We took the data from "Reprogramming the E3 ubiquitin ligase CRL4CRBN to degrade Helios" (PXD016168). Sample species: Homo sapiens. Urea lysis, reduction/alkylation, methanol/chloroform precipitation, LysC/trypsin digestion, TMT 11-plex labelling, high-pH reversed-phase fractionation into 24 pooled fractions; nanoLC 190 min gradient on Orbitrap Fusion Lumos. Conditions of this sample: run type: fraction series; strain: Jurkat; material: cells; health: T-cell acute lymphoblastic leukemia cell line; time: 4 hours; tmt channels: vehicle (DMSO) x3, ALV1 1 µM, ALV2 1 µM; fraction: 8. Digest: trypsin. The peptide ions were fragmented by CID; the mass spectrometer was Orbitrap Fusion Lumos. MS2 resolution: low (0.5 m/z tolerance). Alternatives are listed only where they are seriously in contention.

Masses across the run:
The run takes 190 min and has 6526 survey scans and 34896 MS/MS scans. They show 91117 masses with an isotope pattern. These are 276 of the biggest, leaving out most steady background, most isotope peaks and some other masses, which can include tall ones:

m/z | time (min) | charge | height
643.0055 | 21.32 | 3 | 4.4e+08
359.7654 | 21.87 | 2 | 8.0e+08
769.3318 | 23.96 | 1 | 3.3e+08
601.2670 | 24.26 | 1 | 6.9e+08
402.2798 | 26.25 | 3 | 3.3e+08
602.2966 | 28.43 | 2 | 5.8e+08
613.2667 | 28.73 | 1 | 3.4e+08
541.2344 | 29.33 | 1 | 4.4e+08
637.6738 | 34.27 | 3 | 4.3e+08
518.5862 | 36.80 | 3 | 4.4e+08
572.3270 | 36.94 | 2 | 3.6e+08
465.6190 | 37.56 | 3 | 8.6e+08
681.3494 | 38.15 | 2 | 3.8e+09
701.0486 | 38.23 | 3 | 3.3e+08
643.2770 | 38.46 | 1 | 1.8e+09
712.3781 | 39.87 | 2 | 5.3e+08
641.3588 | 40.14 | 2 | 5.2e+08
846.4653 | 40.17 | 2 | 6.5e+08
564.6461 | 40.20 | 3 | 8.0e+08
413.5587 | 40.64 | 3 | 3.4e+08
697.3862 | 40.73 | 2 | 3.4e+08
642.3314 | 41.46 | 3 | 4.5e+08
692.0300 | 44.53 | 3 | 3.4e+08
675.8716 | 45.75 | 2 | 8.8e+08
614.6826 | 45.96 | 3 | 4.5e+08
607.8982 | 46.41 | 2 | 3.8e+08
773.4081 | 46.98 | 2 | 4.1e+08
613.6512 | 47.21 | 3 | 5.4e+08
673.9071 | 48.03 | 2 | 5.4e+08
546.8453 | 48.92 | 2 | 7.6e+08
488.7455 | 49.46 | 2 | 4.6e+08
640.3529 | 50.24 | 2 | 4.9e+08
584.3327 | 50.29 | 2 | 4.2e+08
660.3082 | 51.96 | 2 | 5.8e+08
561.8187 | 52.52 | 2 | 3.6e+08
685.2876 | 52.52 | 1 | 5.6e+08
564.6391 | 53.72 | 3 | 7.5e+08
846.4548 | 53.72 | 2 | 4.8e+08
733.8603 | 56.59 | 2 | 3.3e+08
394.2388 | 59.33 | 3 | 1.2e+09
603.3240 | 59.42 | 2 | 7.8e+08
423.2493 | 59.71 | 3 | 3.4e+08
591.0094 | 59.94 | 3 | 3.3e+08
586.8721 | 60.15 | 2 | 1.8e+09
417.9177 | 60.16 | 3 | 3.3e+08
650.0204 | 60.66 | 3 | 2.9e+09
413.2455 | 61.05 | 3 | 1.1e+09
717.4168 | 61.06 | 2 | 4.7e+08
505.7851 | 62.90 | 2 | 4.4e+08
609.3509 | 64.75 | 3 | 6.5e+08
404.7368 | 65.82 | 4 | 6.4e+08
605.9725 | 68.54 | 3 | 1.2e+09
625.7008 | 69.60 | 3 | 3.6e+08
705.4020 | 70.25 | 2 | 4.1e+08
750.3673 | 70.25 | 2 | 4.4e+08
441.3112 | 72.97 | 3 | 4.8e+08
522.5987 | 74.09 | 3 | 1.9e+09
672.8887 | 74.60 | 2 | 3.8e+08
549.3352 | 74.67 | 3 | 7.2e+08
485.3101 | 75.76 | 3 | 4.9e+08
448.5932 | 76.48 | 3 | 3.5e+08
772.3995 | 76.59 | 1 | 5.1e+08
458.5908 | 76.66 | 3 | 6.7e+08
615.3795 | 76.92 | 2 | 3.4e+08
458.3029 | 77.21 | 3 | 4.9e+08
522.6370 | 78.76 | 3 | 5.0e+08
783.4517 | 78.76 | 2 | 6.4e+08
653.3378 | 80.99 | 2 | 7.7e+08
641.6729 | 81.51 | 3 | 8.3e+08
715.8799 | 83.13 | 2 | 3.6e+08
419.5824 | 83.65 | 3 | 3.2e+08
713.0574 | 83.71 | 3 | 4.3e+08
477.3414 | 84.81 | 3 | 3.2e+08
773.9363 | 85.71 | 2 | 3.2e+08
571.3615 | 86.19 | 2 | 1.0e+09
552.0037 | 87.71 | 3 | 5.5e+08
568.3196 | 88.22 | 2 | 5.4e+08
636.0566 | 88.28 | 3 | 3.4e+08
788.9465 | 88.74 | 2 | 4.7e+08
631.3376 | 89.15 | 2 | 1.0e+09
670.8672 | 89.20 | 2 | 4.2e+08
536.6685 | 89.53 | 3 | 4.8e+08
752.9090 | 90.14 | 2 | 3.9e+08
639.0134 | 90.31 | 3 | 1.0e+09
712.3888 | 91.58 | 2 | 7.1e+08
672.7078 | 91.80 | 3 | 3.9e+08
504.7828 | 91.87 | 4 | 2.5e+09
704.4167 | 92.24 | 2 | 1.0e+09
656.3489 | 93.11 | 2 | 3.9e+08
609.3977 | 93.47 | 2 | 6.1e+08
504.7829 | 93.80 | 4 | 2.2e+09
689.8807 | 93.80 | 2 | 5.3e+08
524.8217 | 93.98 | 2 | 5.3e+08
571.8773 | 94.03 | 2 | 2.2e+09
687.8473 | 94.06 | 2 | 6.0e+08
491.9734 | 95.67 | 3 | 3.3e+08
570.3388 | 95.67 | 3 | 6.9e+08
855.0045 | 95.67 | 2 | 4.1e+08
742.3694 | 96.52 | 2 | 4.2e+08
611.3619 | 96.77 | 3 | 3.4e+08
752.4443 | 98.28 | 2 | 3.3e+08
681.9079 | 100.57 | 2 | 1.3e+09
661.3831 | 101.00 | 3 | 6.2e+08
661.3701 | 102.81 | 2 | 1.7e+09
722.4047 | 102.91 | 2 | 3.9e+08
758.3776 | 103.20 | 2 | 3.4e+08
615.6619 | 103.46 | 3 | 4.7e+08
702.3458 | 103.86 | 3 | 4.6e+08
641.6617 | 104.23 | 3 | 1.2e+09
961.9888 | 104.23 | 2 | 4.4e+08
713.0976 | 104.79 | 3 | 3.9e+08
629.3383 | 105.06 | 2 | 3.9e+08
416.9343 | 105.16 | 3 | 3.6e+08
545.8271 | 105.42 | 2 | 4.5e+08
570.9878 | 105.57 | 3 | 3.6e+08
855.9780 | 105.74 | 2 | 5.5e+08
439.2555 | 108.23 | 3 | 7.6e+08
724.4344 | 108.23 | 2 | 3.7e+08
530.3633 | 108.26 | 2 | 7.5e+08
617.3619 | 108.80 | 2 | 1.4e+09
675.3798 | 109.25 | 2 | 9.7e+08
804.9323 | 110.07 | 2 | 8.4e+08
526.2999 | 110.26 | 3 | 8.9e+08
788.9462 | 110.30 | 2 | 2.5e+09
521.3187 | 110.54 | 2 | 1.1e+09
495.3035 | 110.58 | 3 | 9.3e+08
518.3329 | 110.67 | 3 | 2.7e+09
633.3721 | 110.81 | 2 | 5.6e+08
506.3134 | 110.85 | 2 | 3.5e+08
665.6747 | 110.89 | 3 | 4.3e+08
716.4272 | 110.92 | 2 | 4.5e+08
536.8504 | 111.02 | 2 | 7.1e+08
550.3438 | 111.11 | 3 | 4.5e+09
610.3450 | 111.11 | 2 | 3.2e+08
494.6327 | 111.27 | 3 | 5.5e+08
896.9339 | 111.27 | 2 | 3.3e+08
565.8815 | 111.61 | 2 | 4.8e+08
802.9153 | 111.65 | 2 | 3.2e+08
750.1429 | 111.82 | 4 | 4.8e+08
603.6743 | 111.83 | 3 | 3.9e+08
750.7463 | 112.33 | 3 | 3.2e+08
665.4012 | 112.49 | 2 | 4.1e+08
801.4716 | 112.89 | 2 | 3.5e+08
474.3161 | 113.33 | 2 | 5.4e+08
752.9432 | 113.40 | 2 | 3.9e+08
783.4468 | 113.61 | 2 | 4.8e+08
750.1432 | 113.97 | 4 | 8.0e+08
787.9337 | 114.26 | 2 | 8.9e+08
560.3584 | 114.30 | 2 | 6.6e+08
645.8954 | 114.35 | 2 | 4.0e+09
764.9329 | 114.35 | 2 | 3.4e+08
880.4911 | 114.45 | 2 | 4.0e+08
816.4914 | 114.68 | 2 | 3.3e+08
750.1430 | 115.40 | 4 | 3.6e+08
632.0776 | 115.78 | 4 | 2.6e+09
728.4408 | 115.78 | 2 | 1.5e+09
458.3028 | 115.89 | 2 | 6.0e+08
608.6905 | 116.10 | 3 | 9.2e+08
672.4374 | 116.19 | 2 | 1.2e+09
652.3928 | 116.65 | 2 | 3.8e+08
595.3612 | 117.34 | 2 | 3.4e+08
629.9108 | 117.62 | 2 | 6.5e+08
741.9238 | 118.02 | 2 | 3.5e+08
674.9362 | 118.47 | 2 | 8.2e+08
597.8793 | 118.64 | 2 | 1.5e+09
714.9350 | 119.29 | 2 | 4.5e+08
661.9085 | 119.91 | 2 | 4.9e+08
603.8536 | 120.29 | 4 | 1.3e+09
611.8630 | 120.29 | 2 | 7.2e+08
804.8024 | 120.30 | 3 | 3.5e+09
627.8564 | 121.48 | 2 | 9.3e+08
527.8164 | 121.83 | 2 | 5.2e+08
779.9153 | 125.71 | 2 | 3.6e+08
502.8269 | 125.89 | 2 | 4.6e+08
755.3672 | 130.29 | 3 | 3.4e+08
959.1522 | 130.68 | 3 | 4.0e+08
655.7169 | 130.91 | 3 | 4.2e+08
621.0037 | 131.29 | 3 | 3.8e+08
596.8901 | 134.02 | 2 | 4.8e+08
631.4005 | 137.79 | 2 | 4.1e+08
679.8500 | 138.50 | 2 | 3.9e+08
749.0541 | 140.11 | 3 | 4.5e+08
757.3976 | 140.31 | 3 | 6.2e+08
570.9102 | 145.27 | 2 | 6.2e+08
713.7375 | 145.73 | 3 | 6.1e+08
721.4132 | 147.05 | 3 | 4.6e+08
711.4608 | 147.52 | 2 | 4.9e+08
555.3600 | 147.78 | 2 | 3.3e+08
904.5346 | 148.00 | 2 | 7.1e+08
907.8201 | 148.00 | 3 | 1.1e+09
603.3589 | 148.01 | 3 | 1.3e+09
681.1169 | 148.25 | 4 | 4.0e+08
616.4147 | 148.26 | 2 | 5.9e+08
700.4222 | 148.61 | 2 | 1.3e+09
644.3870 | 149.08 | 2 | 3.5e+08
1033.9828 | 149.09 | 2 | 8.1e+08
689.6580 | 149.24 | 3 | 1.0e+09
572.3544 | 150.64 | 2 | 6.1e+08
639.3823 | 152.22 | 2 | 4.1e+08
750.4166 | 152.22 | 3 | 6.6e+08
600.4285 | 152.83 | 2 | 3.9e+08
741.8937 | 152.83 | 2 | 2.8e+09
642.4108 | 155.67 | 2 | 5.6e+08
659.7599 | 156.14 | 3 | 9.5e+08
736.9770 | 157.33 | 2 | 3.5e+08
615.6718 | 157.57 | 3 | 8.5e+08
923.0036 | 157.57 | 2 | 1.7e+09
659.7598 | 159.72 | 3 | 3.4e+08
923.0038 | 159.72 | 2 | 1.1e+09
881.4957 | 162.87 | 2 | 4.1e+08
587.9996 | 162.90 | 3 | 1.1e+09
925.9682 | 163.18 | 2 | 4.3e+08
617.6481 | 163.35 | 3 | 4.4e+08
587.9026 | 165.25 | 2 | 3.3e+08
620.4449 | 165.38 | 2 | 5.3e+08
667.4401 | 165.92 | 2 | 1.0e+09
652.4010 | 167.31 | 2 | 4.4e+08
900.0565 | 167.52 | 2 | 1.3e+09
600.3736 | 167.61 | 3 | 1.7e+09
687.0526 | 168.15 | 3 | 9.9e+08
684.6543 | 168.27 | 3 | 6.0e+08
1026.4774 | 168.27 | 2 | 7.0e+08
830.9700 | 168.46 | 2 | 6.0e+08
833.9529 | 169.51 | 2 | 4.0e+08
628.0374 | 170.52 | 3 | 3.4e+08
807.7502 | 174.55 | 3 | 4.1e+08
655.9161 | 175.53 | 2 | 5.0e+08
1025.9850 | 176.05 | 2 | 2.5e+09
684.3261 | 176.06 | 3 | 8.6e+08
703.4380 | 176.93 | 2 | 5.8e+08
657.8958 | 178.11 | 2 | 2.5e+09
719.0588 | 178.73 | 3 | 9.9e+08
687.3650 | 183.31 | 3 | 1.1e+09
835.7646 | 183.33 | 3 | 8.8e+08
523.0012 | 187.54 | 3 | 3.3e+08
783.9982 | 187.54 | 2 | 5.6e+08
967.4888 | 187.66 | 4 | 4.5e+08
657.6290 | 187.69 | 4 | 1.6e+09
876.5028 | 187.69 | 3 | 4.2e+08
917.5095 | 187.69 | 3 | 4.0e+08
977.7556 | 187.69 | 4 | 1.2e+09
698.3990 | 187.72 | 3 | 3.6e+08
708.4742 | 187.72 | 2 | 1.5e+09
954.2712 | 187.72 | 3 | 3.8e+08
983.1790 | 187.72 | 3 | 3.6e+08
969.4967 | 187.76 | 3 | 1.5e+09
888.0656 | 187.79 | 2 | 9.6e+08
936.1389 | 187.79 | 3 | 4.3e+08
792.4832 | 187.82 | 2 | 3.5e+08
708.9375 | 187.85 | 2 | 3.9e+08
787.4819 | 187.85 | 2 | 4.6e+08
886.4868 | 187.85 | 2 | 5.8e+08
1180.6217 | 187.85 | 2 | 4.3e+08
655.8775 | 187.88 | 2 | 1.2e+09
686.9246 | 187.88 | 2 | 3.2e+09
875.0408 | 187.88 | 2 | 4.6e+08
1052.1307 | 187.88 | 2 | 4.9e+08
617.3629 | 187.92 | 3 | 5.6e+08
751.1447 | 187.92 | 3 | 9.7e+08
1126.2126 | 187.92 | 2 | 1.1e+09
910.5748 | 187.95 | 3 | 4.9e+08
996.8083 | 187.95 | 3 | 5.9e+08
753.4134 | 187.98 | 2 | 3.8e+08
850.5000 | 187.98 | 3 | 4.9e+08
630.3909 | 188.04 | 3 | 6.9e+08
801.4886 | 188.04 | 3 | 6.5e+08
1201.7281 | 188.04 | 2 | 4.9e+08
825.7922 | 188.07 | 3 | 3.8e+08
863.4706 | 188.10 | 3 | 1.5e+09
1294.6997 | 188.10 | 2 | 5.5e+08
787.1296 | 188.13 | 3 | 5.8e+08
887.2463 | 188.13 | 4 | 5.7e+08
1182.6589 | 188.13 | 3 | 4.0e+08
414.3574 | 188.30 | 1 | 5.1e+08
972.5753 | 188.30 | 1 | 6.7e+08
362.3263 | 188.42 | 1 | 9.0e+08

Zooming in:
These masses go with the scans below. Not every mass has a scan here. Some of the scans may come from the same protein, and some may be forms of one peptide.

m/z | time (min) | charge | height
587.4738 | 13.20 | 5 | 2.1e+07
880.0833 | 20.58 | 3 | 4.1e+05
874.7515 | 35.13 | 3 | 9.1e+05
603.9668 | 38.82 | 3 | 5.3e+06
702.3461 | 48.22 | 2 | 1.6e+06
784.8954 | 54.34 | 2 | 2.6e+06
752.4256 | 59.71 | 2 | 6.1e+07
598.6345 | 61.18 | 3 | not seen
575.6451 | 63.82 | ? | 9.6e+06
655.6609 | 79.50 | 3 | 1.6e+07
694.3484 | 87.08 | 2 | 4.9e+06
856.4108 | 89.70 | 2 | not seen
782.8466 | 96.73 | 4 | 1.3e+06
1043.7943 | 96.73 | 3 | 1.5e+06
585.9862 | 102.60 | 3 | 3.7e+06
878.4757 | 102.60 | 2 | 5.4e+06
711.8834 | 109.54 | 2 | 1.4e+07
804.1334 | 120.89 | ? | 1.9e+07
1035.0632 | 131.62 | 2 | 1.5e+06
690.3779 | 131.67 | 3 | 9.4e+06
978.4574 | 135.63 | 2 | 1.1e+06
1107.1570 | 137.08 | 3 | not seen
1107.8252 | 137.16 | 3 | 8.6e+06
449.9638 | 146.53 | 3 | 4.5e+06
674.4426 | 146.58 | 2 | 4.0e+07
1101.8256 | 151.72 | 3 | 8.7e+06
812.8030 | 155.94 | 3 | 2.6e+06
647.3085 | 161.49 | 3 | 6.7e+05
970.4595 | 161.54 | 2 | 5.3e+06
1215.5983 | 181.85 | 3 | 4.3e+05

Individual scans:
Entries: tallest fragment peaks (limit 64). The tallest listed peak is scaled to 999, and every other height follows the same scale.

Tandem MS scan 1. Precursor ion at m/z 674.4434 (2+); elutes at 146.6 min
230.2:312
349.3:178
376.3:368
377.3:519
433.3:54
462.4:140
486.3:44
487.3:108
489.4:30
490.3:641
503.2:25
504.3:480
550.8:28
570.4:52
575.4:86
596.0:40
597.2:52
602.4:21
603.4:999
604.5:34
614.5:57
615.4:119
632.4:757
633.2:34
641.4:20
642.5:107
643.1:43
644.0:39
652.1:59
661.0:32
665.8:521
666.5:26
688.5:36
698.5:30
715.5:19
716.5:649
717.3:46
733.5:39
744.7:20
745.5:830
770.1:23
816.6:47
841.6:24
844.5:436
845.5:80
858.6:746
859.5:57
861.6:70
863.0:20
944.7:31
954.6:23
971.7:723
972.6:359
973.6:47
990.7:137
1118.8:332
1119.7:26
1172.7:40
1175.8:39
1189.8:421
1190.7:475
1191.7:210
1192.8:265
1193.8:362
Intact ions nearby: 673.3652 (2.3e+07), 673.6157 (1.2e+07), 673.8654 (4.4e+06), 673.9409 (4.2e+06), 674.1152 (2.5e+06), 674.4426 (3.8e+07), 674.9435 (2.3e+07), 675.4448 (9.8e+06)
Peptide call: [TMT6plex]-FLLLQQK[TMT6plex]
Confidence: secure, 99%
Competing matches: nothing close
Annotated peaks:
a1+ 349.3
y1+ 376.3
b1+ 377.3
a2+ 462.4
y2-NH3+ 487.3
b2+ 490.3
y2+ 504.3
a3+ 575.4
b3+ 603.4
b3+ isotope 604.5
y3-H2O+ 614.5
y3-NH3+ 615.4
y3+ 632.4
y3+ isotope 633.2
p-H2O++ 665.8
a4+ 688.5
b4-H2O+ 698.5
b4+ 716.5
b4+ isotope 717.3
y4+ 745.5
a5+ 816.6
y5-NH3+ 841.6
b5+ 844.5
b5+ isotope 845.5
y5+ 858.6
y5+ isotope 859.5
a6+ 944.7
y6+ 971.7

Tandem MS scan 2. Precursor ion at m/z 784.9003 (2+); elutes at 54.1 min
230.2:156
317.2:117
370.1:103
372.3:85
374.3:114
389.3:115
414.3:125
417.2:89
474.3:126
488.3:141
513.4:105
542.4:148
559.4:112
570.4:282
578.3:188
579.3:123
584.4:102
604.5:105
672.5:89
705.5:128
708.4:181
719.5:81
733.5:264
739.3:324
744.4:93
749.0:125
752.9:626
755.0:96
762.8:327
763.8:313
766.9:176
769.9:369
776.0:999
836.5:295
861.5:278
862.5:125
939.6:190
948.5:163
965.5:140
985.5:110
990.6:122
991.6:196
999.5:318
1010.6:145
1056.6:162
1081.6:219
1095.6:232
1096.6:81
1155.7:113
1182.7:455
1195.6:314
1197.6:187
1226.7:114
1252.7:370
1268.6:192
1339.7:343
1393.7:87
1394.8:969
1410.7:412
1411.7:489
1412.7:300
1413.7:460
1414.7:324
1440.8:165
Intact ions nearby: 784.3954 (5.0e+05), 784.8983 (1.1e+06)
Peptide call: [TMT6plex]-SGPVYGASFSPDR
Confidence: secure, 99%
Competing matches: nothing close
Annotated peaks:
b1+ 317.2
y3-NH3+ 370.1
b2+ 374.3
y4+ 474.3
a4+ 542.4
b4+ 570.4
a5+ 705.5
y6+ 708.4
b5+ 733.5
p-H2O++ 776.0
y8+ 836.5
b7+ 861.5
b7+ isotope 862.5
b8+ 948.5
y9+ 999.5
b9+ 1095.6
b9+ isotope 1096.6
b10+ 1182.7
y11+ 1195.6
y12+ 1252.7
b12+ 1394.8

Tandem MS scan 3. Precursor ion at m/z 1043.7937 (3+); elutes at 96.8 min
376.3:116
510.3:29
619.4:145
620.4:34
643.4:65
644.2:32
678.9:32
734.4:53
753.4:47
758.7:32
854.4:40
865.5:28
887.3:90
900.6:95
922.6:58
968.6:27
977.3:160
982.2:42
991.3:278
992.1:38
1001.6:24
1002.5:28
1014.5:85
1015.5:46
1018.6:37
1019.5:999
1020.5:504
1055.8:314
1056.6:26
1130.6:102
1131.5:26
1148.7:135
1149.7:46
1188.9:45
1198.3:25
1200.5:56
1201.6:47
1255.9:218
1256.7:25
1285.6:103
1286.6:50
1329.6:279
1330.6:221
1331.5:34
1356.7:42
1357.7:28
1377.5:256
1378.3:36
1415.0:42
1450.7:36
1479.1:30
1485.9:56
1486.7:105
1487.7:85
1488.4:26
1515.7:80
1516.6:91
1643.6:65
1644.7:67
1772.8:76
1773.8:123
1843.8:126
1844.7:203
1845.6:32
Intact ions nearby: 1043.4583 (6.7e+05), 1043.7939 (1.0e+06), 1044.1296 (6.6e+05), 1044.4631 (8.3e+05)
Peptide call: [TMT6plex]-AYC[Carbamidomethyl]ETC[Carbamidomethyl]WEWQEAHEPGMDQDK[TMT6plex] with an M+1 precursor
Confidence: probable, 90%
Competing matches: [TMT6plex]-AYC[Carbamidomethyl]ETC[Carbamidomethyl]WEWQ[Deamidated]EAHEPGMDQDK[TMT6plex] [outside chance, 5%]
Annotated peaks for the leading candidate:
y1+ 376.3
y7++ 510.3
y3+ 619.4
y3+ isotope 620.4
y9++ 643.4
y10++ 678.9
b4+ 753.4
b5+ 854.4
y5+ 865.5
b11++ 887.3
y13++ 900.6
b13++ 991.3
y7-H2O+ 1001.6
y7-NH3+ 1002.5
b6+ 1014.5
b6+ isotope 1015.5
y7+ 1019.5
y7+ isotope 1020.5
b14++ 1055.8
y8-H2O+ 1130.6
y8+ 1148.7
y8+ isotope 1149.7
b17++ 1198.3
b7+ 1200.5
b7+ isotope 1201.6
b18++ 1255.9
y9+ 1285.6
y9+ isotope 1286.6
b8+ 1329.6
b8+ isotope 1330.6
y10+ 1356.7
y10+ isotope 1357.7
b20++ 1377.5
b9+ 1515.7
b9+ isotope 1516.6
b10+ 1643.6
b10+ isotope 1644.7
b11+ 1772.8
b12+ 1843.8

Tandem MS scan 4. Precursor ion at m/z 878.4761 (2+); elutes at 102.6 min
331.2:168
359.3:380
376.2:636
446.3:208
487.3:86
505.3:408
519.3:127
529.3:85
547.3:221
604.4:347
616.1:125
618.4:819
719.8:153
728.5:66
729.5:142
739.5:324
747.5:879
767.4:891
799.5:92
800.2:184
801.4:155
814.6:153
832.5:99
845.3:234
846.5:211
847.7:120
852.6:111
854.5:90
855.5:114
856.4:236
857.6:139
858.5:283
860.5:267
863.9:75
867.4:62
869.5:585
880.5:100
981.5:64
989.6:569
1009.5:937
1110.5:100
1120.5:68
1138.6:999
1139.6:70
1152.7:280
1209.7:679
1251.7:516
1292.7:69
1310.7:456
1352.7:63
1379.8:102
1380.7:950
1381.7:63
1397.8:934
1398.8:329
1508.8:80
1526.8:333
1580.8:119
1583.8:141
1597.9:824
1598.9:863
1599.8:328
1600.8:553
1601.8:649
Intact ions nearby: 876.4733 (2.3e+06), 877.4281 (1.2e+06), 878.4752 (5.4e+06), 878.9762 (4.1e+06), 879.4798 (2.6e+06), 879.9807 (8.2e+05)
Peptide call: [TMT6plex]-ESTGYLEELEK[TMT6plex]
Confidence: secure, 99%
Competing matches: nothing close
Annotated peaks:
a1+ 331.2
b1+ 359.3
y1+ 376.2
b2+ 446.3
y2-H2O+ 487.3
y2+ 505.3
a3+ 519.3
b3-H2O+ 529.3
b3+ 547.3
b4+ 604.4
y3+ 618.4
y4-H2O+ 729.5
y4+ 747.5
b5+ 767.4
y5-H2O+ 858.5
p-H2O++ 869.5
b6+ 880.5
a7+ 981.5
y6+ 989.6
b7+ 1009.5
a8+ 1110.5
b8-H2O+ 1120.5
b8+ 1138.6
b8+ isotope 1139.6
y7+ 1152.7
y8+ 1209.7
b9+ 1251.7
y9-H2O+ 1292.7
y9+ 1310.7
a10+ 1352.7
y10-H2O+ 1379.8
b10+ 1380.7
b10+ isotope 1381.7
y10+ 1397.8
y10+ isotope 1398.8

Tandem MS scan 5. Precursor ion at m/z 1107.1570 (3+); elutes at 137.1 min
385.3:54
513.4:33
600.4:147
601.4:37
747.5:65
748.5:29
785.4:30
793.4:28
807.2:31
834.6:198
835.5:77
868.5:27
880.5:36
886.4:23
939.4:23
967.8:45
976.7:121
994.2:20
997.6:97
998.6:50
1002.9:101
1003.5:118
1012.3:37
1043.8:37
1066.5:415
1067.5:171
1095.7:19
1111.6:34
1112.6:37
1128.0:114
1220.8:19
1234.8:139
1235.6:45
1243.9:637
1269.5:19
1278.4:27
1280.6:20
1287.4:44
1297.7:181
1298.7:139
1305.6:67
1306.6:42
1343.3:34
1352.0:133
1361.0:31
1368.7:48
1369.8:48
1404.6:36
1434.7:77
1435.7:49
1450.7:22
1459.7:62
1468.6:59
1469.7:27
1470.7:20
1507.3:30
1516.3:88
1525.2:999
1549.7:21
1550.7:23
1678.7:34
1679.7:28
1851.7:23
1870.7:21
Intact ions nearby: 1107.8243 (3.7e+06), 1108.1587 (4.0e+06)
Peptide call: [TMT6plex]-AM[Oxidation]EDTSGEPAAEDEGDTAWNYSFSQLPR
Confidence: secure, 99%
Competing matches: nothing close
Annotated peaks:
y3+ 385.3
y4+ 513.4
y5+ 600.4
y5+ isotope 601.4
y6+ 747.5
y6+ isotope 748.5
b5+ 793.4
y7+ 834.6
y7+ isotope 835.5
b15++ 868.5
b6+ 880.5
b17++ 976.7
y8+ 997.6
y8+ isotope 998.6
b18-H2O++ 1002.9
y18++ 1043.8
b8+ 1066.5
b8+ isotope 1067.5
y9+ 1111.6
y20++ 1128.0
b21-H2O++ or b10+ 1234.8
b21++ 1243.9
y10-NH3+ 1280.6
y10+ 1297.7
y10+ isotope 1298.7
b11+ 1305.6
b11+ isotope 1306.6
b23-H2O++ 1352.0
y11+ 1368.7
y11+ isotope 1369.8
b12+ 1434.7
b12+ isotope 1435.7
b13+ 1549.7
b13+ isotope 1550.7
b14+ 1678.7
b14+ isotope 1679.7

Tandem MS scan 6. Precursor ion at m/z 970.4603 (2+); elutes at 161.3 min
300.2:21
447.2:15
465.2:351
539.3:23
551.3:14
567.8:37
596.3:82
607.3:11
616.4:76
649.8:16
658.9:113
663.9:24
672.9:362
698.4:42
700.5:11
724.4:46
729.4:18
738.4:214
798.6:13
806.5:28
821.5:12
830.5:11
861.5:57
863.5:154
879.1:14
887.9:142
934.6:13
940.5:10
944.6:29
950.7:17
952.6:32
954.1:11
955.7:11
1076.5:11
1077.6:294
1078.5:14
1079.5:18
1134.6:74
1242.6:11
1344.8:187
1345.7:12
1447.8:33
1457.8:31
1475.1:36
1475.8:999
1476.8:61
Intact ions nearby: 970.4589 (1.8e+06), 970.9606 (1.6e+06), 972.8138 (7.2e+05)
Peptide call: [TMT6plex]-PSHFYTDGPLMPSDF
Confidence: secure, 99%
Competing matches: nothing close
Annotated peaks:
y4+ 465.2
b7++ 539.3
b3+ 551.3
b8++ 567.8
y5+ 596.3
b9++ 616.4
b10-H2O++ 663.9
b10++ 672.9
b4+ 698.4
b11++ 738.4
y7+ 806.5
b5+ 861.5
y8+ 863.5
b14++ 887.9
b6-H2O+ 944.6
b7+ 1077.6
b7+ isotope 1078.5
b8+ 1134.6
b10+ 1344.8
b10+ isotope 1345.7
a11+ 1447.8
b11-H2O+ 1457.8
b11+ 1475.8
b11+ isotope 1476.8

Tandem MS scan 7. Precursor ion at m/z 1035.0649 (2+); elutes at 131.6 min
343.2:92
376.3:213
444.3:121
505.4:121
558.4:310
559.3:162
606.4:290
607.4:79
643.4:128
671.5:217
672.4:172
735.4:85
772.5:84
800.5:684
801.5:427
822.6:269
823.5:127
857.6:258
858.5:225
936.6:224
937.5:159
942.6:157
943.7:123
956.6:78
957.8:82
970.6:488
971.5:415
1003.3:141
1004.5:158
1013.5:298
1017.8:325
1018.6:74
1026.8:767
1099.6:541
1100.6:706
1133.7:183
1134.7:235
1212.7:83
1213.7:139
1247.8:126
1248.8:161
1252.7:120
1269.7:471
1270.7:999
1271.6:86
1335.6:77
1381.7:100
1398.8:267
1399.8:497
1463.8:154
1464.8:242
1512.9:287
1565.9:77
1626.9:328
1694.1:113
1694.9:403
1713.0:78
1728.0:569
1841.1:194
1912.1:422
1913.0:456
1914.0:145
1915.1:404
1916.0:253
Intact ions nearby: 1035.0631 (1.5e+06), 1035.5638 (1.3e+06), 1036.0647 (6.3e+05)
Peptide call: [TMT6plex]-LTNLEGIYNSETEK[TMT6plex]
Confidence: secure, 99%
Competing matches: nothing close
Annotated peaks:
b1+ 343.2
y1+ 376.3
b2+ 444.3
y2+ 505.4
b3+ 558.4
y3+ 606.4
y3+ isotope 607.4
a4+ 643.4
b4+ 671.5
y4+ 735.4
a5+ 772.5
b5+ 800.5
b5+ isotope 801.5
y5+ 822.6
y5+ isotope 823.5
b6+ 857.6
y6+ 936.6
y6+ isotope 937.5
a7+ 942.6
b7+ 970.6
y7+ 1099.6
b8+ 1133.7
y8+ 1212.7
b9+ 1247.8
y9-NH3+ 1252.7
y9+ 1269.7
y10-NH3+ 1381.7
y10+ 1398.8
b11+ 1463.8
b13+ 1694.1

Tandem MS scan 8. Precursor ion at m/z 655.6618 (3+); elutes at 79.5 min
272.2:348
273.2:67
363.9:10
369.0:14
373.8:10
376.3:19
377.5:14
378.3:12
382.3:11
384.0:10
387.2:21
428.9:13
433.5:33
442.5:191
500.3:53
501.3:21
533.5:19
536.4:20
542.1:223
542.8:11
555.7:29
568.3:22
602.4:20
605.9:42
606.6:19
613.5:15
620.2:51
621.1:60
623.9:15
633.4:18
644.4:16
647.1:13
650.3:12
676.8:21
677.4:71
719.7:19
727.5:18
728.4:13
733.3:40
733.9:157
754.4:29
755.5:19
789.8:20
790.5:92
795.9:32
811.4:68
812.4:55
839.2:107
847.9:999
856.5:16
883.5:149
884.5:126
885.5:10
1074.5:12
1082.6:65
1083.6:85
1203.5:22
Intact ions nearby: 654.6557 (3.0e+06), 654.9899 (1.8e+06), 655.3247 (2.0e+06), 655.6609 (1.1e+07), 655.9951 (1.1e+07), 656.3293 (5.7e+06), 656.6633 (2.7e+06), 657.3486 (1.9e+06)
Peptide call: [TMT6plex]-HNSWEPEENILDPR
Confidence: secure, 99%
Competing matches: nothing close
Annotated peaks:
y2+ 272.2
y3+ 387.2
b5++ 442.5
y4+ 500.3
y4+ isotope 501.3
y9++ 542.1
b3+ 568.3
b9++ 676.8
b10++ 733.3
b4+ 754.4
b11++ 789.8
b12-NH3++ 839.2
y7+ 856.5
b5+ 883.5
y9+ 1082.6

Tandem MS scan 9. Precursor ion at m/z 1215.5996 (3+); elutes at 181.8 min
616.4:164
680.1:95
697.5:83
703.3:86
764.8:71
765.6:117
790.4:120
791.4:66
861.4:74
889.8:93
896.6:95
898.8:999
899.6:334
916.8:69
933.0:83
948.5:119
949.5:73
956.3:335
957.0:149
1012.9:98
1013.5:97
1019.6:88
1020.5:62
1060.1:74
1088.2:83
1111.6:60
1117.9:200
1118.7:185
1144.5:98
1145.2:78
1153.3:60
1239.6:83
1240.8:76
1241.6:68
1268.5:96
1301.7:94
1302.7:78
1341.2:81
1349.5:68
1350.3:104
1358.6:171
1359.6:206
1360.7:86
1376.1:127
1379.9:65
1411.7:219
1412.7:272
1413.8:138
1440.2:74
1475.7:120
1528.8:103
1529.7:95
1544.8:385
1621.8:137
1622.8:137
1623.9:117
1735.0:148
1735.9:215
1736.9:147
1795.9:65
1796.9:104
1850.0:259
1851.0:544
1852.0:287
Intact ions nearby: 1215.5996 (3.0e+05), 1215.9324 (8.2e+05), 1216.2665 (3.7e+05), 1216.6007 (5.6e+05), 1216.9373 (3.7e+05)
Peptide call: [TMT6plex]-SPPWAGAGGTGAGDPILDPGLGLGPGQASASSPDDGGR
Confidence: probable, 90%
Competing matches: nothing close
Annotated peaks:
y6+ 616.4
y15++ 680.1
b4+ 697.5
y7+ 703.3
y17++ 764.8
y8+ 790.4
y8+ isotope 791.4
y9+ 861.4
b7+ 896.6
y20++ 898.8
y10+ 948.5
y10+ isotope 949.5
y21++ 956.3
y22++ 1012.9
y11+ 1019.6
y11+ isotope 1020.5
y23-H2O++ 1060.1
b10+ 1111.6
y24++ 1117.9
b23++ 1144.5
b12+ 1239.6
y14+ 1301.7
y14+ isotope 1302.7
b28++ 1349.5
y15+ 1358.6
b14+ 1411.7
y17+ 1528.8
y17+ isotope 1529.7
b16+ 1621.8
b16+ isotope 1622.8
b17+ 1735.0
b37++ 1735.9
y20+ 1795.9
b18+ 1850.0

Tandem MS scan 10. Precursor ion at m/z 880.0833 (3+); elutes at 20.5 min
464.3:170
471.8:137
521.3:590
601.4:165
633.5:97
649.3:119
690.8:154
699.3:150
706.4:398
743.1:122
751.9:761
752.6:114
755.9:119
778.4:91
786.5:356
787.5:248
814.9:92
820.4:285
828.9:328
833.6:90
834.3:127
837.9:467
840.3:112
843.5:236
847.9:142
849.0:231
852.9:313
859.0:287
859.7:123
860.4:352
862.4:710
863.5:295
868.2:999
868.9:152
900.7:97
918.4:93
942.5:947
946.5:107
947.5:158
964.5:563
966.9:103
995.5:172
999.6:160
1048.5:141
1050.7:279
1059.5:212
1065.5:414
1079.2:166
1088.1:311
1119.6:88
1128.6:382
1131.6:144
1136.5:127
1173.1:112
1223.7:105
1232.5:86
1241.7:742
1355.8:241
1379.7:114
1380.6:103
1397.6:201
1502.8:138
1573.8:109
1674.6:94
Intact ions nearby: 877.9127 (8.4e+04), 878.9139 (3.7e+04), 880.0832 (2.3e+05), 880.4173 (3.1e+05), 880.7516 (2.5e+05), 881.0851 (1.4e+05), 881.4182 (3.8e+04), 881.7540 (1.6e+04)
Peptide call: [TMT6plex]-QNEGQGVGEINM[Oxidation]ATSGNGQGSTTR
Confidence: secure, 99%
Competing matches: nothing close
Annotated peaks:
y4+ 464.3
y5+ 521.3
b3+ 601.4
y6+ 649.3
y14++ 699.3
y7+ 706.4
b12-H2O++ 743.1
b12++ 751.9
y15++ 755.9
b13-H2O++ 778.4
b5+ 786.5
y8+ 820.4
b14-H2O++ 828.9
b14++ 837.9
b6+ 843.5
y17++ 849.0
y9-NH3+ 860.4
b7+ 942.5
y10-H2O+ 946.5
y10+ 964.5
b17++ 966.9
b18++ 995.5
b8+ 999.6
y11-NH3+ 1048.5
b19-H2O++ 1050.7
b19++ 1059.5
y11+ 1065.5
b20-H2O++ 1079.2
b20++ 1088.1
b9+ 1128.6
b21++ 1131.6
y12+ 1136.5
b22-H2O++ 1173.1
b10-H2O+ or b23-H2O++ 1223.7
b23++ 1232.5
b10+ 1241.7
b11+ 1355.8
y14-H2O+ 1379.7
y14-H2O+ isotope 1380.6
y14+ 1397.6
b12+ 1502.8
b13+ 1573.8

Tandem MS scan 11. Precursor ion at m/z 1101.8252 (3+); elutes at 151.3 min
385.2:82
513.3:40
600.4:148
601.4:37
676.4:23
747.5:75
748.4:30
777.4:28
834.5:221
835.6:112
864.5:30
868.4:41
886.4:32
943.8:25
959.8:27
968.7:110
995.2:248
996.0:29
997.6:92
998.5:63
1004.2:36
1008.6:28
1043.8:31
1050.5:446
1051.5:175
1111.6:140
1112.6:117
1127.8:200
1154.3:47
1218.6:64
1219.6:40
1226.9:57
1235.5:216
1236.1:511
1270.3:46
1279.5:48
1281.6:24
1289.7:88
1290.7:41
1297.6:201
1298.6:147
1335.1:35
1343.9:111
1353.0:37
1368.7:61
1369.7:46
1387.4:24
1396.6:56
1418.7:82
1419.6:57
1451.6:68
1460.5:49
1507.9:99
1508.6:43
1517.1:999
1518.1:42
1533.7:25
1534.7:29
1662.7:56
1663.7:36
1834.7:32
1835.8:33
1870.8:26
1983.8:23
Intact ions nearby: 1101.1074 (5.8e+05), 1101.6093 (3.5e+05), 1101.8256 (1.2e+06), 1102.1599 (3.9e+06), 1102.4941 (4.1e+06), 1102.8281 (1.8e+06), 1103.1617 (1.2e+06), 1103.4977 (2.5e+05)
Compared with scan 5, this peptide measures about 16.00 Da lighter. The peaks in common include that scan's y5+, y6+, y7+, y8+, y9+, y10+, y11+ and y20++. Shifted by that mass: that scan's b5+ to 777.4, b6+ to 864.5, b8+ to 1050.5, b11+ to 1289.7, b12+ to 1418.7.
Peptide call: [TMT6plex]-AMEDTSGEPAAEDEGDTAWNYSFSQLPR
Confidence: secure, 99%
Competing matches: nothing close
Annotated peaks:
y3+ 385.2
y4+ 513.3
y5+ 600.4
y5+ isotope 601.4
b4+ 676.4
y6+ 747.5
y6+ isotope 748.4
b5+ 777.4
y7+ 834.5
y7+ isotope 835.6
b6+ 864.5
b17++ 968.7
b18-H2O++ 995.2
y8+ 997.6
y8+ isotope 998.5
b18++ 1004.2
b8+ 1050.5
b8+ isotope 1051.5
y9+ 1111.6
y9+ isotope 1112.6
y20++ 1127.8
b10+ 1218.6
b10+ isotope 1219.6
b21++ 1235.5
b11+ 1289.7
b11+ isotope 1290.7
y10+ 1297.6
y10+ isotope 1298.6
b23-H2O++ 1343.9
y11+ 1368.7
y11+ isotope 1369.7
b12+ 1418.7
b12+ isotope 1419.6
b26-H2O++ 1507.9
b26++ 1517.1
b13+ 1533.7
b13+ isotope 1534.7
b14+ 1662.7
b14+ isotope 1663.7
b16+ 1834.7
b16+ isotope 1835.8

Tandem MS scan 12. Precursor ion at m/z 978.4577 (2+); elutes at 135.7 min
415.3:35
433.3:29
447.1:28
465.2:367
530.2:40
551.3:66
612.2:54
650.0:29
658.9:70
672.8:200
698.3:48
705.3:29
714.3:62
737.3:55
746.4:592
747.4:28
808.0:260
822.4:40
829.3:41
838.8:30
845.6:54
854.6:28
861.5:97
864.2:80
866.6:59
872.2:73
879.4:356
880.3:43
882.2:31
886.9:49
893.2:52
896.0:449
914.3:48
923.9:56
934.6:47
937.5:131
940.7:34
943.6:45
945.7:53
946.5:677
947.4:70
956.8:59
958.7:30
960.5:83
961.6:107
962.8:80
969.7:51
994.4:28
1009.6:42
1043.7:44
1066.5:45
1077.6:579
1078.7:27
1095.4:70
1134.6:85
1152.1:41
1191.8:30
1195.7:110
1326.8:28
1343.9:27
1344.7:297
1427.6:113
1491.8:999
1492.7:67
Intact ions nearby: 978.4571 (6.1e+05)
Compared with scan 6, the neutral mass is about 15.99 Da heavier. Recurring here: that scan's b3+, b4+, b5+, b7+, b8+, b10+, b10++ and y4+. Moved by the same mass, divided by the ion's charge: scan 6's b11+ to 1491.8, b11++ to 746.4, b14++ to 896.0, y5+ to 612.2, y7+ to 822.4.
Peptide call: [TMT6plex]-PSHFYTDGPLM[Oxidation]PSDF
Confidence: secure, 99%
Competing matches: nothing close
Annotated peaks:
y4+ 465.2
b3+ 551.3
y5+ 612.2
b10++ 672.8
b4+ 698.3
b11++ 746.4
y7+ 822.4
b5+ 861.5
y8+ 879.4
y8+ isotope 880.3
b14++ 896.0
a6+ 934.6
p-H2O++ 969.7
y9+ 994.4
b7+ 1077.6
b7+ isotope 1078.7
b8+ 1134.6
b10-H2O+ 1326.8
b10+ 1344.7
b11+ 1491.8
b11+ isotope 1492.7

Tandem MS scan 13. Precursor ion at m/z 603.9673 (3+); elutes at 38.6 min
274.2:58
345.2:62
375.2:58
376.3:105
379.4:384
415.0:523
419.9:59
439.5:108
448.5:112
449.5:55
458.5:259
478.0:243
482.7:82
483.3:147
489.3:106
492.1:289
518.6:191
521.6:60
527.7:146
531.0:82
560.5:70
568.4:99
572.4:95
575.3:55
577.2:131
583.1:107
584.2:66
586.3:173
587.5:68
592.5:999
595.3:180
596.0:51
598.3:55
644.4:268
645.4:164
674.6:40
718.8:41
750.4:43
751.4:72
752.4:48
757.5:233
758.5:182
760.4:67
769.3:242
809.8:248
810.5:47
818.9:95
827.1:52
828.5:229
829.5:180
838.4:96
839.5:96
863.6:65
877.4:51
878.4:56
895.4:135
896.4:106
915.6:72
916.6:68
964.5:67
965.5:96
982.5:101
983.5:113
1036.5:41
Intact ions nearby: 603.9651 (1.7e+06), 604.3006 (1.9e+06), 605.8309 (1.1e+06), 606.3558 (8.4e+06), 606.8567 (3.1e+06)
Peptide call: [TMT6plex]-DGEILASGSM[Oxidation]DNTVR
Confidence: secure, 99%
Competing matches: nothing close
Annotated peaks:
y2+ 274.2
b1+ 345.2
y3+ 375.2
y6++ 376.3
b5++ 379.4
b6++ 415.0
y7++ 419.9
y8++ 448.5
b7++ 458.5
y4+ 489.3
y9++ 492.1
y10++ 527.7
y5-H2O+ 586.3
y5-H2O+ isotope 587.5
b4+ 644.4
y6+ 751.4
b5+ 757.5
b13++ 769.3
b6-H2O+ 810.5
b6+ 828.5
y7+ 838.4
y8-H2O+ 877.4
y8-NH3+ 878.4
y8+ 895.4
b7+ 915.6
y9-H2O+ 964.5
y9+ 982.5
y10-NH3+ 1036.5

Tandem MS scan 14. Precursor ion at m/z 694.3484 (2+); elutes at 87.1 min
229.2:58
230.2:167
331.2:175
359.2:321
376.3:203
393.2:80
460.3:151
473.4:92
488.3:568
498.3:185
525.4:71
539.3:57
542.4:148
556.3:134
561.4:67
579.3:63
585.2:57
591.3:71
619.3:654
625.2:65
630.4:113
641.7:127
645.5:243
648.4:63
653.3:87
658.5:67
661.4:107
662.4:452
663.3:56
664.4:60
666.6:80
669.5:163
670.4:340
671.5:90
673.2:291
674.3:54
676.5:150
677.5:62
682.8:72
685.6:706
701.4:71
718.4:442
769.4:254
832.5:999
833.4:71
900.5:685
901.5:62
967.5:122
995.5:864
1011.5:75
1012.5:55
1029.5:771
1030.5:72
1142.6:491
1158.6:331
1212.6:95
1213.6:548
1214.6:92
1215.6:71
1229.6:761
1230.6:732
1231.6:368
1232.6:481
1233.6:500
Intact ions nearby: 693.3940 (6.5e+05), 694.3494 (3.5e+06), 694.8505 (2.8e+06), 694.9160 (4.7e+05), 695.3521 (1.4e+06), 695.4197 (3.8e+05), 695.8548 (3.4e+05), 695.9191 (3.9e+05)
Peptide call: [TMT6plex]-EEMVNYFAR
Confidence: secure, 99%
Competing matches: nothing close
Annotated peaks:
y2-NH3+ 229.2
a1+ 331.2
b1+ 359.2
y3-NH3+ 376.3
y3+ 393.2
a2+ 460.3
b2+ 488.3
y4-NH3+ 539.3
y4+ 556.3
a3+ 591.3
b3+ 619.3
y5-NH3+ 653.3
y5+ 670.4
y5+ isotope 671.5
p-H2O++ 685.6
b4+ 718.4
y6+ 769.4
b5+ 832.5
b5+ isotope 833.4
y7+ 900.5
y7+ isotope 901.5
a6+ 967.5
b6+ 995.5
y8-H2O+ 1011.5
y8+ 1029.5
y8+ isotope 1030.5
b7+ 1142.6
b8+ 1213.6
b8+ isotope 1214.6

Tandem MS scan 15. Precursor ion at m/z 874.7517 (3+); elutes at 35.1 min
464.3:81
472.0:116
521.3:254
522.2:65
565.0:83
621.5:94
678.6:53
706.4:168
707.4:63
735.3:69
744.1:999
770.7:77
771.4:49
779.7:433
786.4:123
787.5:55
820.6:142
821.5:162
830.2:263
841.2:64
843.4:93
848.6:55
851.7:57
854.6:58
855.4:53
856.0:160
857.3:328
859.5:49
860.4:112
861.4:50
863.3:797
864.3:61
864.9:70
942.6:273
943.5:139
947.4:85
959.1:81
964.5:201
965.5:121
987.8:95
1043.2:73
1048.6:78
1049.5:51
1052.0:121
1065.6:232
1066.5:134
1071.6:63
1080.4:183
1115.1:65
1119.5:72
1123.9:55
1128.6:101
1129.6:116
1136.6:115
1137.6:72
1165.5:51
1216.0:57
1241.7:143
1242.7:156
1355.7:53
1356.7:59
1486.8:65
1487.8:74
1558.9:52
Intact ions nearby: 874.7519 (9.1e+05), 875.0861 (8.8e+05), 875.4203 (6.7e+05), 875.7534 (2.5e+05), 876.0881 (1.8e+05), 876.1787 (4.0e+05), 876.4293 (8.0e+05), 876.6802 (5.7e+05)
Relative to scan 10, this peptide measures about 15.99 Da lighter. The peaks in common include scan 10's b10+, b11+, y4+, y5+, y7+, y10+, y11+ and y12+. Moved by the same mass, divided by the ion's charge: that scan's b12+ to 1486.8, b12++ to 744.1, b14++ to 830.2, b17++ to 959.1, b18++ to 987.8.
Peptide call: [TMT6plex]-QNEGQGVGEINMATSGNGQGSTTR
Confidence: secure, 99%
Competing matches: nothing close
Annotated peaks:
y4+ 464.3
b7++ 472.0
y5+ 521.3
y5+ isotope 522.2
b9++ 565.0
b10++ 621.5
y7+ 706.4
y7+ isotope 707.4
b12++ 744.1
b13++ 779.7
b5+ 786.4
b5+ isotope 787.5
b14++ 830.2
b6+ 843.4
y9-H2O+ 859.5
y9-NH3+ 860.4
y9-NH3+ isotope 861.4
b7+ 942.6
b7+ isotope 943.5
y10-NH3+ 947.4
b17++ 959.1
y10+ 964.5
y10+ isotope 965.5
b18++ 987.8
y11-NH3+ 1048.6
y11-NH3+ isotope 1049.5
y11+ 1065.6
y11+ isotope 1066.5
b20++ 1080.4
y12-NH3+ 1119.5
b9+ 1128.6
y12+ 1136.6
y12+ isotope 1137.6
b10+ 1241.7
b11+ 1355.7
b12+ 1486.8
b12+ isotope 1487.8

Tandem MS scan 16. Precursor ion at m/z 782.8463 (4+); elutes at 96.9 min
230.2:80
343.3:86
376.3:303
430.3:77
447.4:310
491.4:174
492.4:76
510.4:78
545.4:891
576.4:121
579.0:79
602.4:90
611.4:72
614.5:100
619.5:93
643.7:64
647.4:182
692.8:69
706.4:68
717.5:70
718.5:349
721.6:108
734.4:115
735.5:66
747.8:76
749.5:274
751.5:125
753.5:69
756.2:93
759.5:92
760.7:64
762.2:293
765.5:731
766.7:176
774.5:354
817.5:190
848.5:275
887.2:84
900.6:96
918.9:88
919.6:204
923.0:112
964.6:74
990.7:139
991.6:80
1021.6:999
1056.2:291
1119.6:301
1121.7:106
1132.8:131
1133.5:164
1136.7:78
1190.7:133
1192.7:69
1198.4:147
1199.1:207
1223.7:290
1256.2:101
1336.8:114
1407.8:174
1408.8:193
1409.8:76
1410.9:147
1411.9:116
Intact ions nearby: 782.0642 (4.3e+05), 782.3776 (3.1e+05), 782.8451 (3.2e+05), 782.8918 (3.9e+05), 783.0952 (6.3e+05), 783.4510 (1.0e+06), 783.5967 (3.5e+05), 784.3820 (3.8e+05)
Peptide call: [TMT6plex]-AYC[Carbamidomethyl]ETC[Carbamidomethyl]WEWQEAHEPGMDQDK[TMT6plex]
Confidence: probable, 90%
Competing matches: nothing close
Annotated peaks:
y1+ 376.3
y2+ 491.4
y2+ isotope 492.4
y7++ 510.4
y3-NH3+ 602.4
y3+ 619.5
y4-NH3+ 717.5
y4+ 734.4
y4+ isotope 735.5
b4+ 753.5
b11++ 887.2
y13++ 900.6
b16++ 1132.8
b17++ 1198.4

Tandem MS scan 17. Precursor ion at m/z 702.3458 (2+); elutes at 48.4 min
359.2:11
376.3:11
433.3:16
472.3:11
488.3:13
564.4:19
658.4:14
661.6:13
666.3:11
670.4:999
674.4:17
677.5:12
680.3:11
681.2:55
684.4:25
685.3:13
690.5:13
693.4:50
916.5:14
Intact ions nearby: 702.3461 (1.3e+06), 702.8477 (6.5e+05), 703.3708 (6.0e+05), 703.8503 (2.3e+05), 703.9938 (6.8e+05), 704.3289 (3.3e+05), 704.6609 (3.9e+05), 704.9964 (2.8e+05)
Peptide call: [TMT6plex]-EEM[Oxidation]VNYFAR
Confidence: probable, 90%
Competing matches: nothing close
Annotated peaks:
y5+ 670.4
p-H2O++ 693.4

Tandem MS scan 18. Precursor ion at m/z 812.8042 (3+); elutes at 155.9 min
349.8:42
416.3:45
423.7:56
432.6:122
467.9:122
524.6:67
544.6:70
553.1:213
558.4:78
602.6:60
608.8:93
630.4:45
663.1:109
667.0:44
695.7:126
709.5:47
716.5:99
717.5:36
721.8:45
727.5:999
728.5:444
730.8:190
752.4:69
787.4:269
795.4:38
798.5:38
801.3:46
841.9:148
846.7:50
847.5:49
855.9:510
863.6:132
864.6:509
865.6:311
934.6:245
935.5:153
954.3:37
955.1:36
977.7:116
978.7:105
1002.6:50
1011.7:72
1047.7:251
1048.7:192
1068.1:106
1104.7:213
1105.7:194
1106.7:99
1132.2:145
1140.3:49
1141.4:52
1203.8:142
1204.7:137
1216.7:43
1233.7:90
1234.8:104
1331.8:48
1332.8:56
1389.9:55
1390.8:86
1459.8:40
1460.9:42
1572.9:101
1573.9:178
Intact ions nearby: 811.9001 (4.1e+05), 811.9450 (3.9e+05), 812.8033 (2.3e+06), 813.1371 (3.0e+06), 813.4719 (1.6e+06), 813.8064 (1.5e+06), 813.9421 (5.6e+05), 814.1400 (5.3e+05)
Peptide call: [TMT6plex]-SLQTGFAIGVQQLHPTLIQR
Confidence: secure, 99%
Competing matches: nothing close
Annotated peaks:
y3+ 416.3
b7++ 467.9
b3+ 558.4
b10++ 602.6
y5+ 630.4
y12++ 695.7
y6-H2O+ 709.5
b5+ 716.5
b5+ isotope 717.5
y6+ 727.5
y6+ isotope 728.5
b12++ 730.8
y14++ or b13++ 787.4
b14++ 855.9
b6+ 863.6
y7+ 864.6
y7+ isotope 865.6
b7+ 934.6
b7+ isotope 935.5
y8+ 977.7
b8+ 1047.7
b8+ isotope 1048.7
b9+ 1104.7
y9+ 1105.7
y9+ isotope 1106.7
b10+ 1203.8
b10+ isotope 1204.7
y10-NH3+ 1216.7
y10+ 1233.7
b11+ 1331.8
y11+ 1332.8
y12+ 1389.9
b12+ 1459.8
b12+ isotope 1460.9
b13+ 1572.9
y14+ 1573.9

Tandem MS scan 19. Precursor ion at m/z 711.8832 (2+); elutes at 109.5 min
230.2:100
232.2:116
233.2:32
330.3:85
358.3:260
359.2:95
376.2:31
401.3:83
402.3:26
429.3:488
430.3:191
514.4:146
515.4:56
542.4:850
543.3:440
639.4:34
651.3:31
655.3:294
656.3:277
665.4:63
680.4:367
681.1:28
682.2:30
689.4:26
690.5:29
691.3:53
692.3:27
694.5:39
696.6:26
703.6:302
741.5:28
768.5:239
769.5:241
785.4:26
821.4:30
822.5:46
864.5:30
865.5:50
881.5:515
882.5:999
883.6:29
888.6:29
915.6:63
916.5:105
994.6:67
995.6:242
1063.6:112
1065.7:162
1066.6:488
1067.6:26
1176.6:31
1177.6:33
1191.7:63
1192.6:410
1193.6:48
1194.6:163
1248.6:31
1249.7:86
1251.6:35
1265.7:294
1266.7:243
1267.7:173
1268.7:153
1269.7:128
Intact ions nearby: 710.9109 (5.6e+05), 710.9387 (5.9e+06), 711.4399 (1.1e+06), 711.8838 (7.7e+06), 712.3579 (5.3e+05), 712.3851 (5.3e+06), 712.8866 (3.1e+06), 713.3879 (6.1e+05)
Peptide call: [TMT6plex]-QAIPEFFEGR
Confidence: secure, 99%
Competing matches: nothing close
Annotated peaks:
y2+ 232.2
a1+ 330.3
b1+ 358.3
a2+ 401.3
b2+ 429.3
b2+ isotope 430.3
a3+ 514.4
b3+ 542.4
b4+ 639.4
y5+ 655.3
b5+ 768.5
y7-NH3+ 864.5
y7+ 881.5
b6+ 915.6
y8+ 994.6
y9+ 1065.7
b8+ 1191.7
b9+ 1248.6

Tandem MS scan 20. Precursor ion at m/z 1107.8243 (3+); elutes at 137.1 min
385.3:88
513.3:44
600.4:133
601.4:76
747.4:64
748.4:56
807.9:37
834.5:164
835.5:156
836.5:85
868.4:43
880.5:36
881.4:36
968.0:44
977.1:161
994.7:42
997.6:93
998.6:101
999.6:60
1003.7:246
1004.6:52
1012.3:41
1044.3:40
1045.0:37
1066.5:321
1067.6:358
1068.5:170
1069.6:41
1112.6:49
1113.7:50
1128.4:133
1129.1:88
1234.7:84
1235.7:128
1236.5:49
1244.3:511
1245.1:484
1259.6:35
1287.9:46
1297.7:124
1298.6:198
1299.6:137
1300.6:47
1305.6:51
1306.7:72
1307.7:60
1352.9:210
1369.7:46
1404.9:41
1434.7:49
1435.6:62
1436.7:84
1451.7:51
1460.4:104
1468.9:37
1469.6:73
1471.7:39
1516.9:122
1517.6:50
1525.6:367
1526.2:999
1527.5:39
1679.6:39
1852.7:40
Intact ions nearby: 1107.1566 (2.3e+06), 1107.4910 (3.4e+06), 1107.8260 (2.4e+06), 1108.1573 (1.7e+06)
Peptide call: [TMT6plex]-AM[Oxidation]EDTSGEPAAEDEGDTAWN[Deamidated]YSFSQLPR with an M+1 precursor
Confidence: probable, 85%
Competing matches: none of these [outside chance, 15%]
Annotated peaks:
y3+ 385.3
y4+ 513.3
y5+ 600.4
y6+ 747.4
y7+ 834.5
b15++ 868.4
b6+ 880.5
y8+ 997.6
y18++ 1044.3
b8+ 1066.5
y9+ 1112.6
y20++ 1128.4
b10+ 1234.7
b21++ 1244.3
y10+ 1298.6
y10+ isotope 1299.6
b11+ 1305.6
y11+ 1369.7
b24++ 1404.9
b12+ 1434.7
b25++ 1468.9
b26++ 1525.6

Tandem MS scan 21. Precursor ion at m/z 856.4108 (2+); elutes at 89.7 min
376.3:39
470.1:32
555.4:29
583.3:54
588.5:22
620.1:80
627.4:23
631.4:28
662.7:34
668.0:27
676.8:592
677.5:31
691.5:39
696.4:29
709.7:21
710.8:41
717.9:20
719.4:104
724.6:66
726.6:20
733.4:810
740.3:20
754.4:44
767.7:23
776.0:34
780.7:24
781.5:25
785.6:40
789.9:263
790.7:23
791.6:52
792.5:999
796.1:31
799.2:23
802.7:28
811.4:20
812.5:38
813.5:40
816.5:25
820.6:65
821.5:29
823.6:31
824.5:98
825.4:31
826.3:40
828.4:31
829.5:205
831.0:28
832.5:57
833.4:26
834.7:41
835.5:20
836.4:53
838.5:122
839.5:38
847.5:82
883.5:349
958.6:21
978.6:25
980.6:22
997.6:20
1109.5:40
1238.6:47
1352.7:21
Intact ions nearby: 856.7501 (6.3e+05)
Against scan 8, this peptide measures about 253.16 Da lighter. The peaks in common include scan 8's b4+, b5+, b9++, b10++ and b11++. Moved by the same mass: scan 8's y9+ to 829.5 (y7+ here).
Peptide call: [TMT6plex]-HNSWEPEENILD
Confidence: secure, 99%
Competing matches: nothing close
Annotated peaks:
b8++ 620.1
b9++ 676.8
b10++ 733.4
b4+ 754.4
b11++ 789.9
y7-H2O+ 811.4
y7+ 829.5
p-H2O++ 847.5
b5+ 883.5
y8+ 958.6
b6+ 980.6
b7+ 1109.5
b8+ 1238.6
b9+ 1352.7

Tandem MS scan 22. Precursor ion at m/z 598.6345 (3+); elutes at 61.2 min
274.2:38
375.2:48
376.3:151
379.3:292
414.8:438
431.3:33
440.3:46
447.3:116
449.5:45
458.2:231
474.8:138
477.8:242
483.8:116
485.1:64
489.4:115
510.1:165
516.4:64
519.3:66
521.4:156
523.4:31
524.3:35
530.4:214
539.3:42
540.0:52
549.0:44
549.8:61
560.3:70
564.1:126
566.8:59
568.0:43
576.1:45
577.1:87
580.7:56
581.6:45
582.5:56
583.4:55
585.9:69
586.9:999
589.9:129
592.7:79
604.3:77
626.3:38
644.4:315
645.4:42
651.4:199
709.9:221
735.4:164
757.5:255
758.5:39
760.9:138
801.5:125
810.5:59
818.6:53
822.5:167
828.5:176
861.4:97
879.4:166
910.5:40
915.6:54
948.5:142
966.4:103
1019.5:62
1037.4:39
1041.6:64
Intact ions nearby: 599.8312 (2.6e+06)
Relative to scan 13, the neutral mass is about 16.00 Da lighter. The peaks in common include that scan's b5++, b6+, b6++, b7+, b7++, y2+, y3+ and y4+. Shifted by that mass, divided by the ion's charge: that scan's b13++ to 760.9, y6+ to 735.4, y7+ to 822.5, y8+ to 879.4, y8++ to 440.3.
Peptide call: [TMT6plex]-DGEILASGSMDNTVR
Confidence: secure, 99%
Competing matches: nothing close
Annotated peaks:
y2+ 274.2
y3+ 375.2
b5++ 379.3
b6++ 414.8
y8++ 440.3
b7++ 458.2
y9-H2O++ 474.8
b8-H2O++ 477.8
y9++ 483.8
y4+ 489.4
y10++ 519.3
b9-H2O++ 521.4
b9++ 530.4
y11++ 576.1
b10-H2O++ 586.9
y5+ 604.3
b4+ 644.4
b4+ isotope 645.4
y6+ 735.4
b5+ 757.5
b5+ isotope 758.5
b13++ 760.9
b14-H2O++ 801.5
y7+ 822.5
b6+ 828.5
y8-H2O+ 861.4
y8+ 879.4
b7+ 915.6
y9-H2O+ 948.5
y9+ 966.4
y10-H2O+ 1019.5
y10+ 1037.4
b9-H2O+ 1041.6

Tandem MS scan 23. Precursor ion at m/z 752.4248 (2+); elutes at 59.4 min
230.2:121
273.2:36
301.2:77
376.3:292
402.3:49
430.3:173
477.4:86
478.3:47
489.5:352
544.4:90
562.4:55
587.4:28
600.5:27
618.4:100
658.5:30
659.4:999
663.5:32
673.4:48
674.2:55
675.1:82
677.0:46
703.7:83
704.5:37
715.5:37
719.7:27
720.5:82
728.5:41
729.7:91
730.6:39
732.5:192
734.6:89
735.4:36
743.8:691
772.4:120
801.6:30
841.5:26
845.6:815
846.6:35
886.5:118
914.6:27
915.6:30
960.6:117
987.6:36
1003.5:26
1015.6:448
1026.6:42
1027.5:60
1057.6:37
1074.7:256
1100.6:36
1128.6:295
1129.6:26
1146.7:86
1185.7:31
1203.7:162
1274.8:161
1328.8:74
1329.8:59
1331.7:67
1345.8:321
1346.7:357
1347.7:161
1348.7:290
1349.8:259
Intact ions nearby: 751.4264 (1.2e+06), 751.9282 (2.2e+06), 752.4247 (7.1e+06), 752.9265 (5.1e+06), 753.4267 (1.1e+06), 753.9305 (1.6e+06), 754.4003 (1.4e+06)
Peptide call: [TMT6plex]-AENDLNELK[TMT6plex]
Confidence: secure, 99%
Competing matches: nothing close
Annotated peaks:
a1+ 273.2
b1+ 301.2
y1+ 376.3
a2+ 402.3
b2+ 430.3
y2+ 489.5
b3+ 544.4
y3-H2O+ 600.5
y3+ 618.4
b4+ 659.4
y4-NH3+ 715.5
y4+ 732.5
p-H2O++ 743.8
b5+ 772.4
y5+ 845.6
y5+ isotope 846.6
b6+ 886.5
y6+ 960.6
a7+ 987.6
b7+ 1015.6
y7-NH3+ 1057.6
y7+ 1074.7
a8+ 1100.6
b8+ 1128.6
b8+ isotope 1129.6
y8-H2O+ 1185.7
y8+ 1203.7

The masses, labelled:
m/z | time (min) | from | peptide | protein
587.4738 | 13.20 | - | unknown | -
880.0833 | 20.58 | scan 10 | [TMT6plex]-QNEGQGVGEINM[Oxidation]ATSGNGQGSTTR | APC
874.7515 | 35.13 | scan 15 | [TMT6plex]-QNEGQGVGEINMATSGNGQGSTTR | APC
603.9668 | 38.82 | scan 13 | [TMT6plex]-DGEILASGSM[Oxidation]DNTVR | TAF5
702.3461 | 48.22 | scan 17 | [TMT6plex]-EEM[Oxidation]VNYFAR | NAA35
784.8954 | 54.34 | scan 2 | [TMT6plex]-SGPVYGASFSPDR | TAF5
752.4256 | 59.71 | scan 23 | [TMT6plex]-AENDLNELK[TMT6plex] | WDR26
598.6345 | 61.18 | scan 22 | [TMT6plex]-DGEILASGSMDNTVR | TAF5
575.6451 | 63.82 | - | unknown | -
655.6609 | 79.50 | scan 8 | [TMT6plex]-HNSWEPEENILDPR | CBX2
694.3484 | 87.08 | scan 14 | [TMT6plex]-EEMVNYFAR | NAA35
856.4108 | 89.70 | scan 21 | [TMT6plex]-HNSWEPEENILD | CBX2
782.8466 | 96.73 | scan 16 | [TMT6plex]-AYC[Carbamidomethyl]ETC[Carbamidomethyl]WEWQEAHEPGMDQDK[TMT6plex] | APC
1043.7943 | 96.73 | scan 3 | [TMT6plex]-AYC[Carbamidomethyl]ETC[Carbamidomethyl]WEWQEAHEPGMDQDK[TMT6plex] with an M+1 precursor | APC
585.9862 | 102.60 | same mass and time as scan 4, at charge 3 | [TMT6plex]-ESTGYLEELEK[TMT6plex] | APC
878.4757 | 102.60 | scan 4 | [TMT6plex]-ESTGYLEELEK[TMT6plex] | APC
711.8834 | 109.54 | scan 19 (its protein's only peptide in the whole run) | [TMT6plex]-QAIPEFFEGR | MYSM1 (rests on one peptide)
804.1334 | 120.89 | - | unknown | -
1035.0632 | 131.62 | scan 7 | [TMT6plex]-LTNLEGIYNSETEK[TMT6plex] | MYO5A
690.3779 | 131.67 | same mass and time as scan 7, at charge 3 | [TMT6plex]-LTNLEGIYNSETEK[TMT6plex] | MYO5A
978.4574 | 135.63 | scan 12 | [TMT6plex]-PSHFYTDGPLM[Oxidation]PSDF | STAT2
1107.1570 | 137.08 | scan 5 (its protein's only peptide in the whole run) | [TMT6plex]-AM[Oxidation]EDTSGEPAAEDEGDTAWNYSFSQLPR | WRAP53 (rests on one peptide)
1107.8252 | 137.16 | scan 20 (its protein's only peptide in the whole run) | [TMT6plex]-AM[Oxidation]EDTSGEPAAEDEGDTAWN[Deamidated]YSFSQLPR with an M+1 precursor | WRAP53 (rests on one peptide)
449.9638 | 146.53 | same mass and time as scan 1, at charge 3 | [TMT6plex]-FLLLQQK[TMT6plex] | WDR26
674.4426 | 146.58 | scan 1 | [TMT6plex]-FLLLQQK[TMT6plex] | WDR26
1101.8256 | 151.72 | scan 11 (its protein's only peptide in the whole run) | [TMT6plex]-AMEDTSGEPAAEDEGDTAWNYSFSQLPR | WRAP53 (rests on one peptide)
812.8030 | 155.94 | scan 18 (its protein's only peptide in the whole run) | [TMT6plex]-SLQTGFAIGVQQLHPTLIQR | RBM38 (rests on one peptide)
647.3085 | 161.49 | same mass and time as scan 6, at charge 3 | [TMT6plex]-PSHFYTDGPLMPSDF | STAT2
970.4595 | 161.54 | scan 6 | [TMT6plex]-PSHFYTDGPLMPSDF | STAT2
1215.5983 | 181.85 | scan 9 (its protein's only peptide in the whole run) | [TMT6plex]-SPPWAGAGGTGAGDPILDPGLGLGPGQASASSPDDGGR | PPP1R3F (rests on one peptide)

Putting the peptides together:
- Scans 1 and 23: 2 peptides of WD repeat-containing protein 26 (WDR26, Q9H7D7). These scans cover residues 175-183 and 213-219 of its 661 residues.
- Scans 2, 13 and 22: 2 peptides of Transcription initiation factor TFIID subunit 5 (TAF5, Q15542). These scans cover residues 543-555 and 722-736 of its 800 residues.
- Scans 3, 4, 10, 15 and 16: 3 peptides of Adenomatous polyposis coli protein (APC, P25054). These scans cover residues 129-139, 260-283 and 415-435 of its 2843 residues.
- Scans 8 and 21: 2 peptides of Chromobox protein homolog 2 (CBX2, Q14781). These scans cover residues 40-53 of its 532 residues.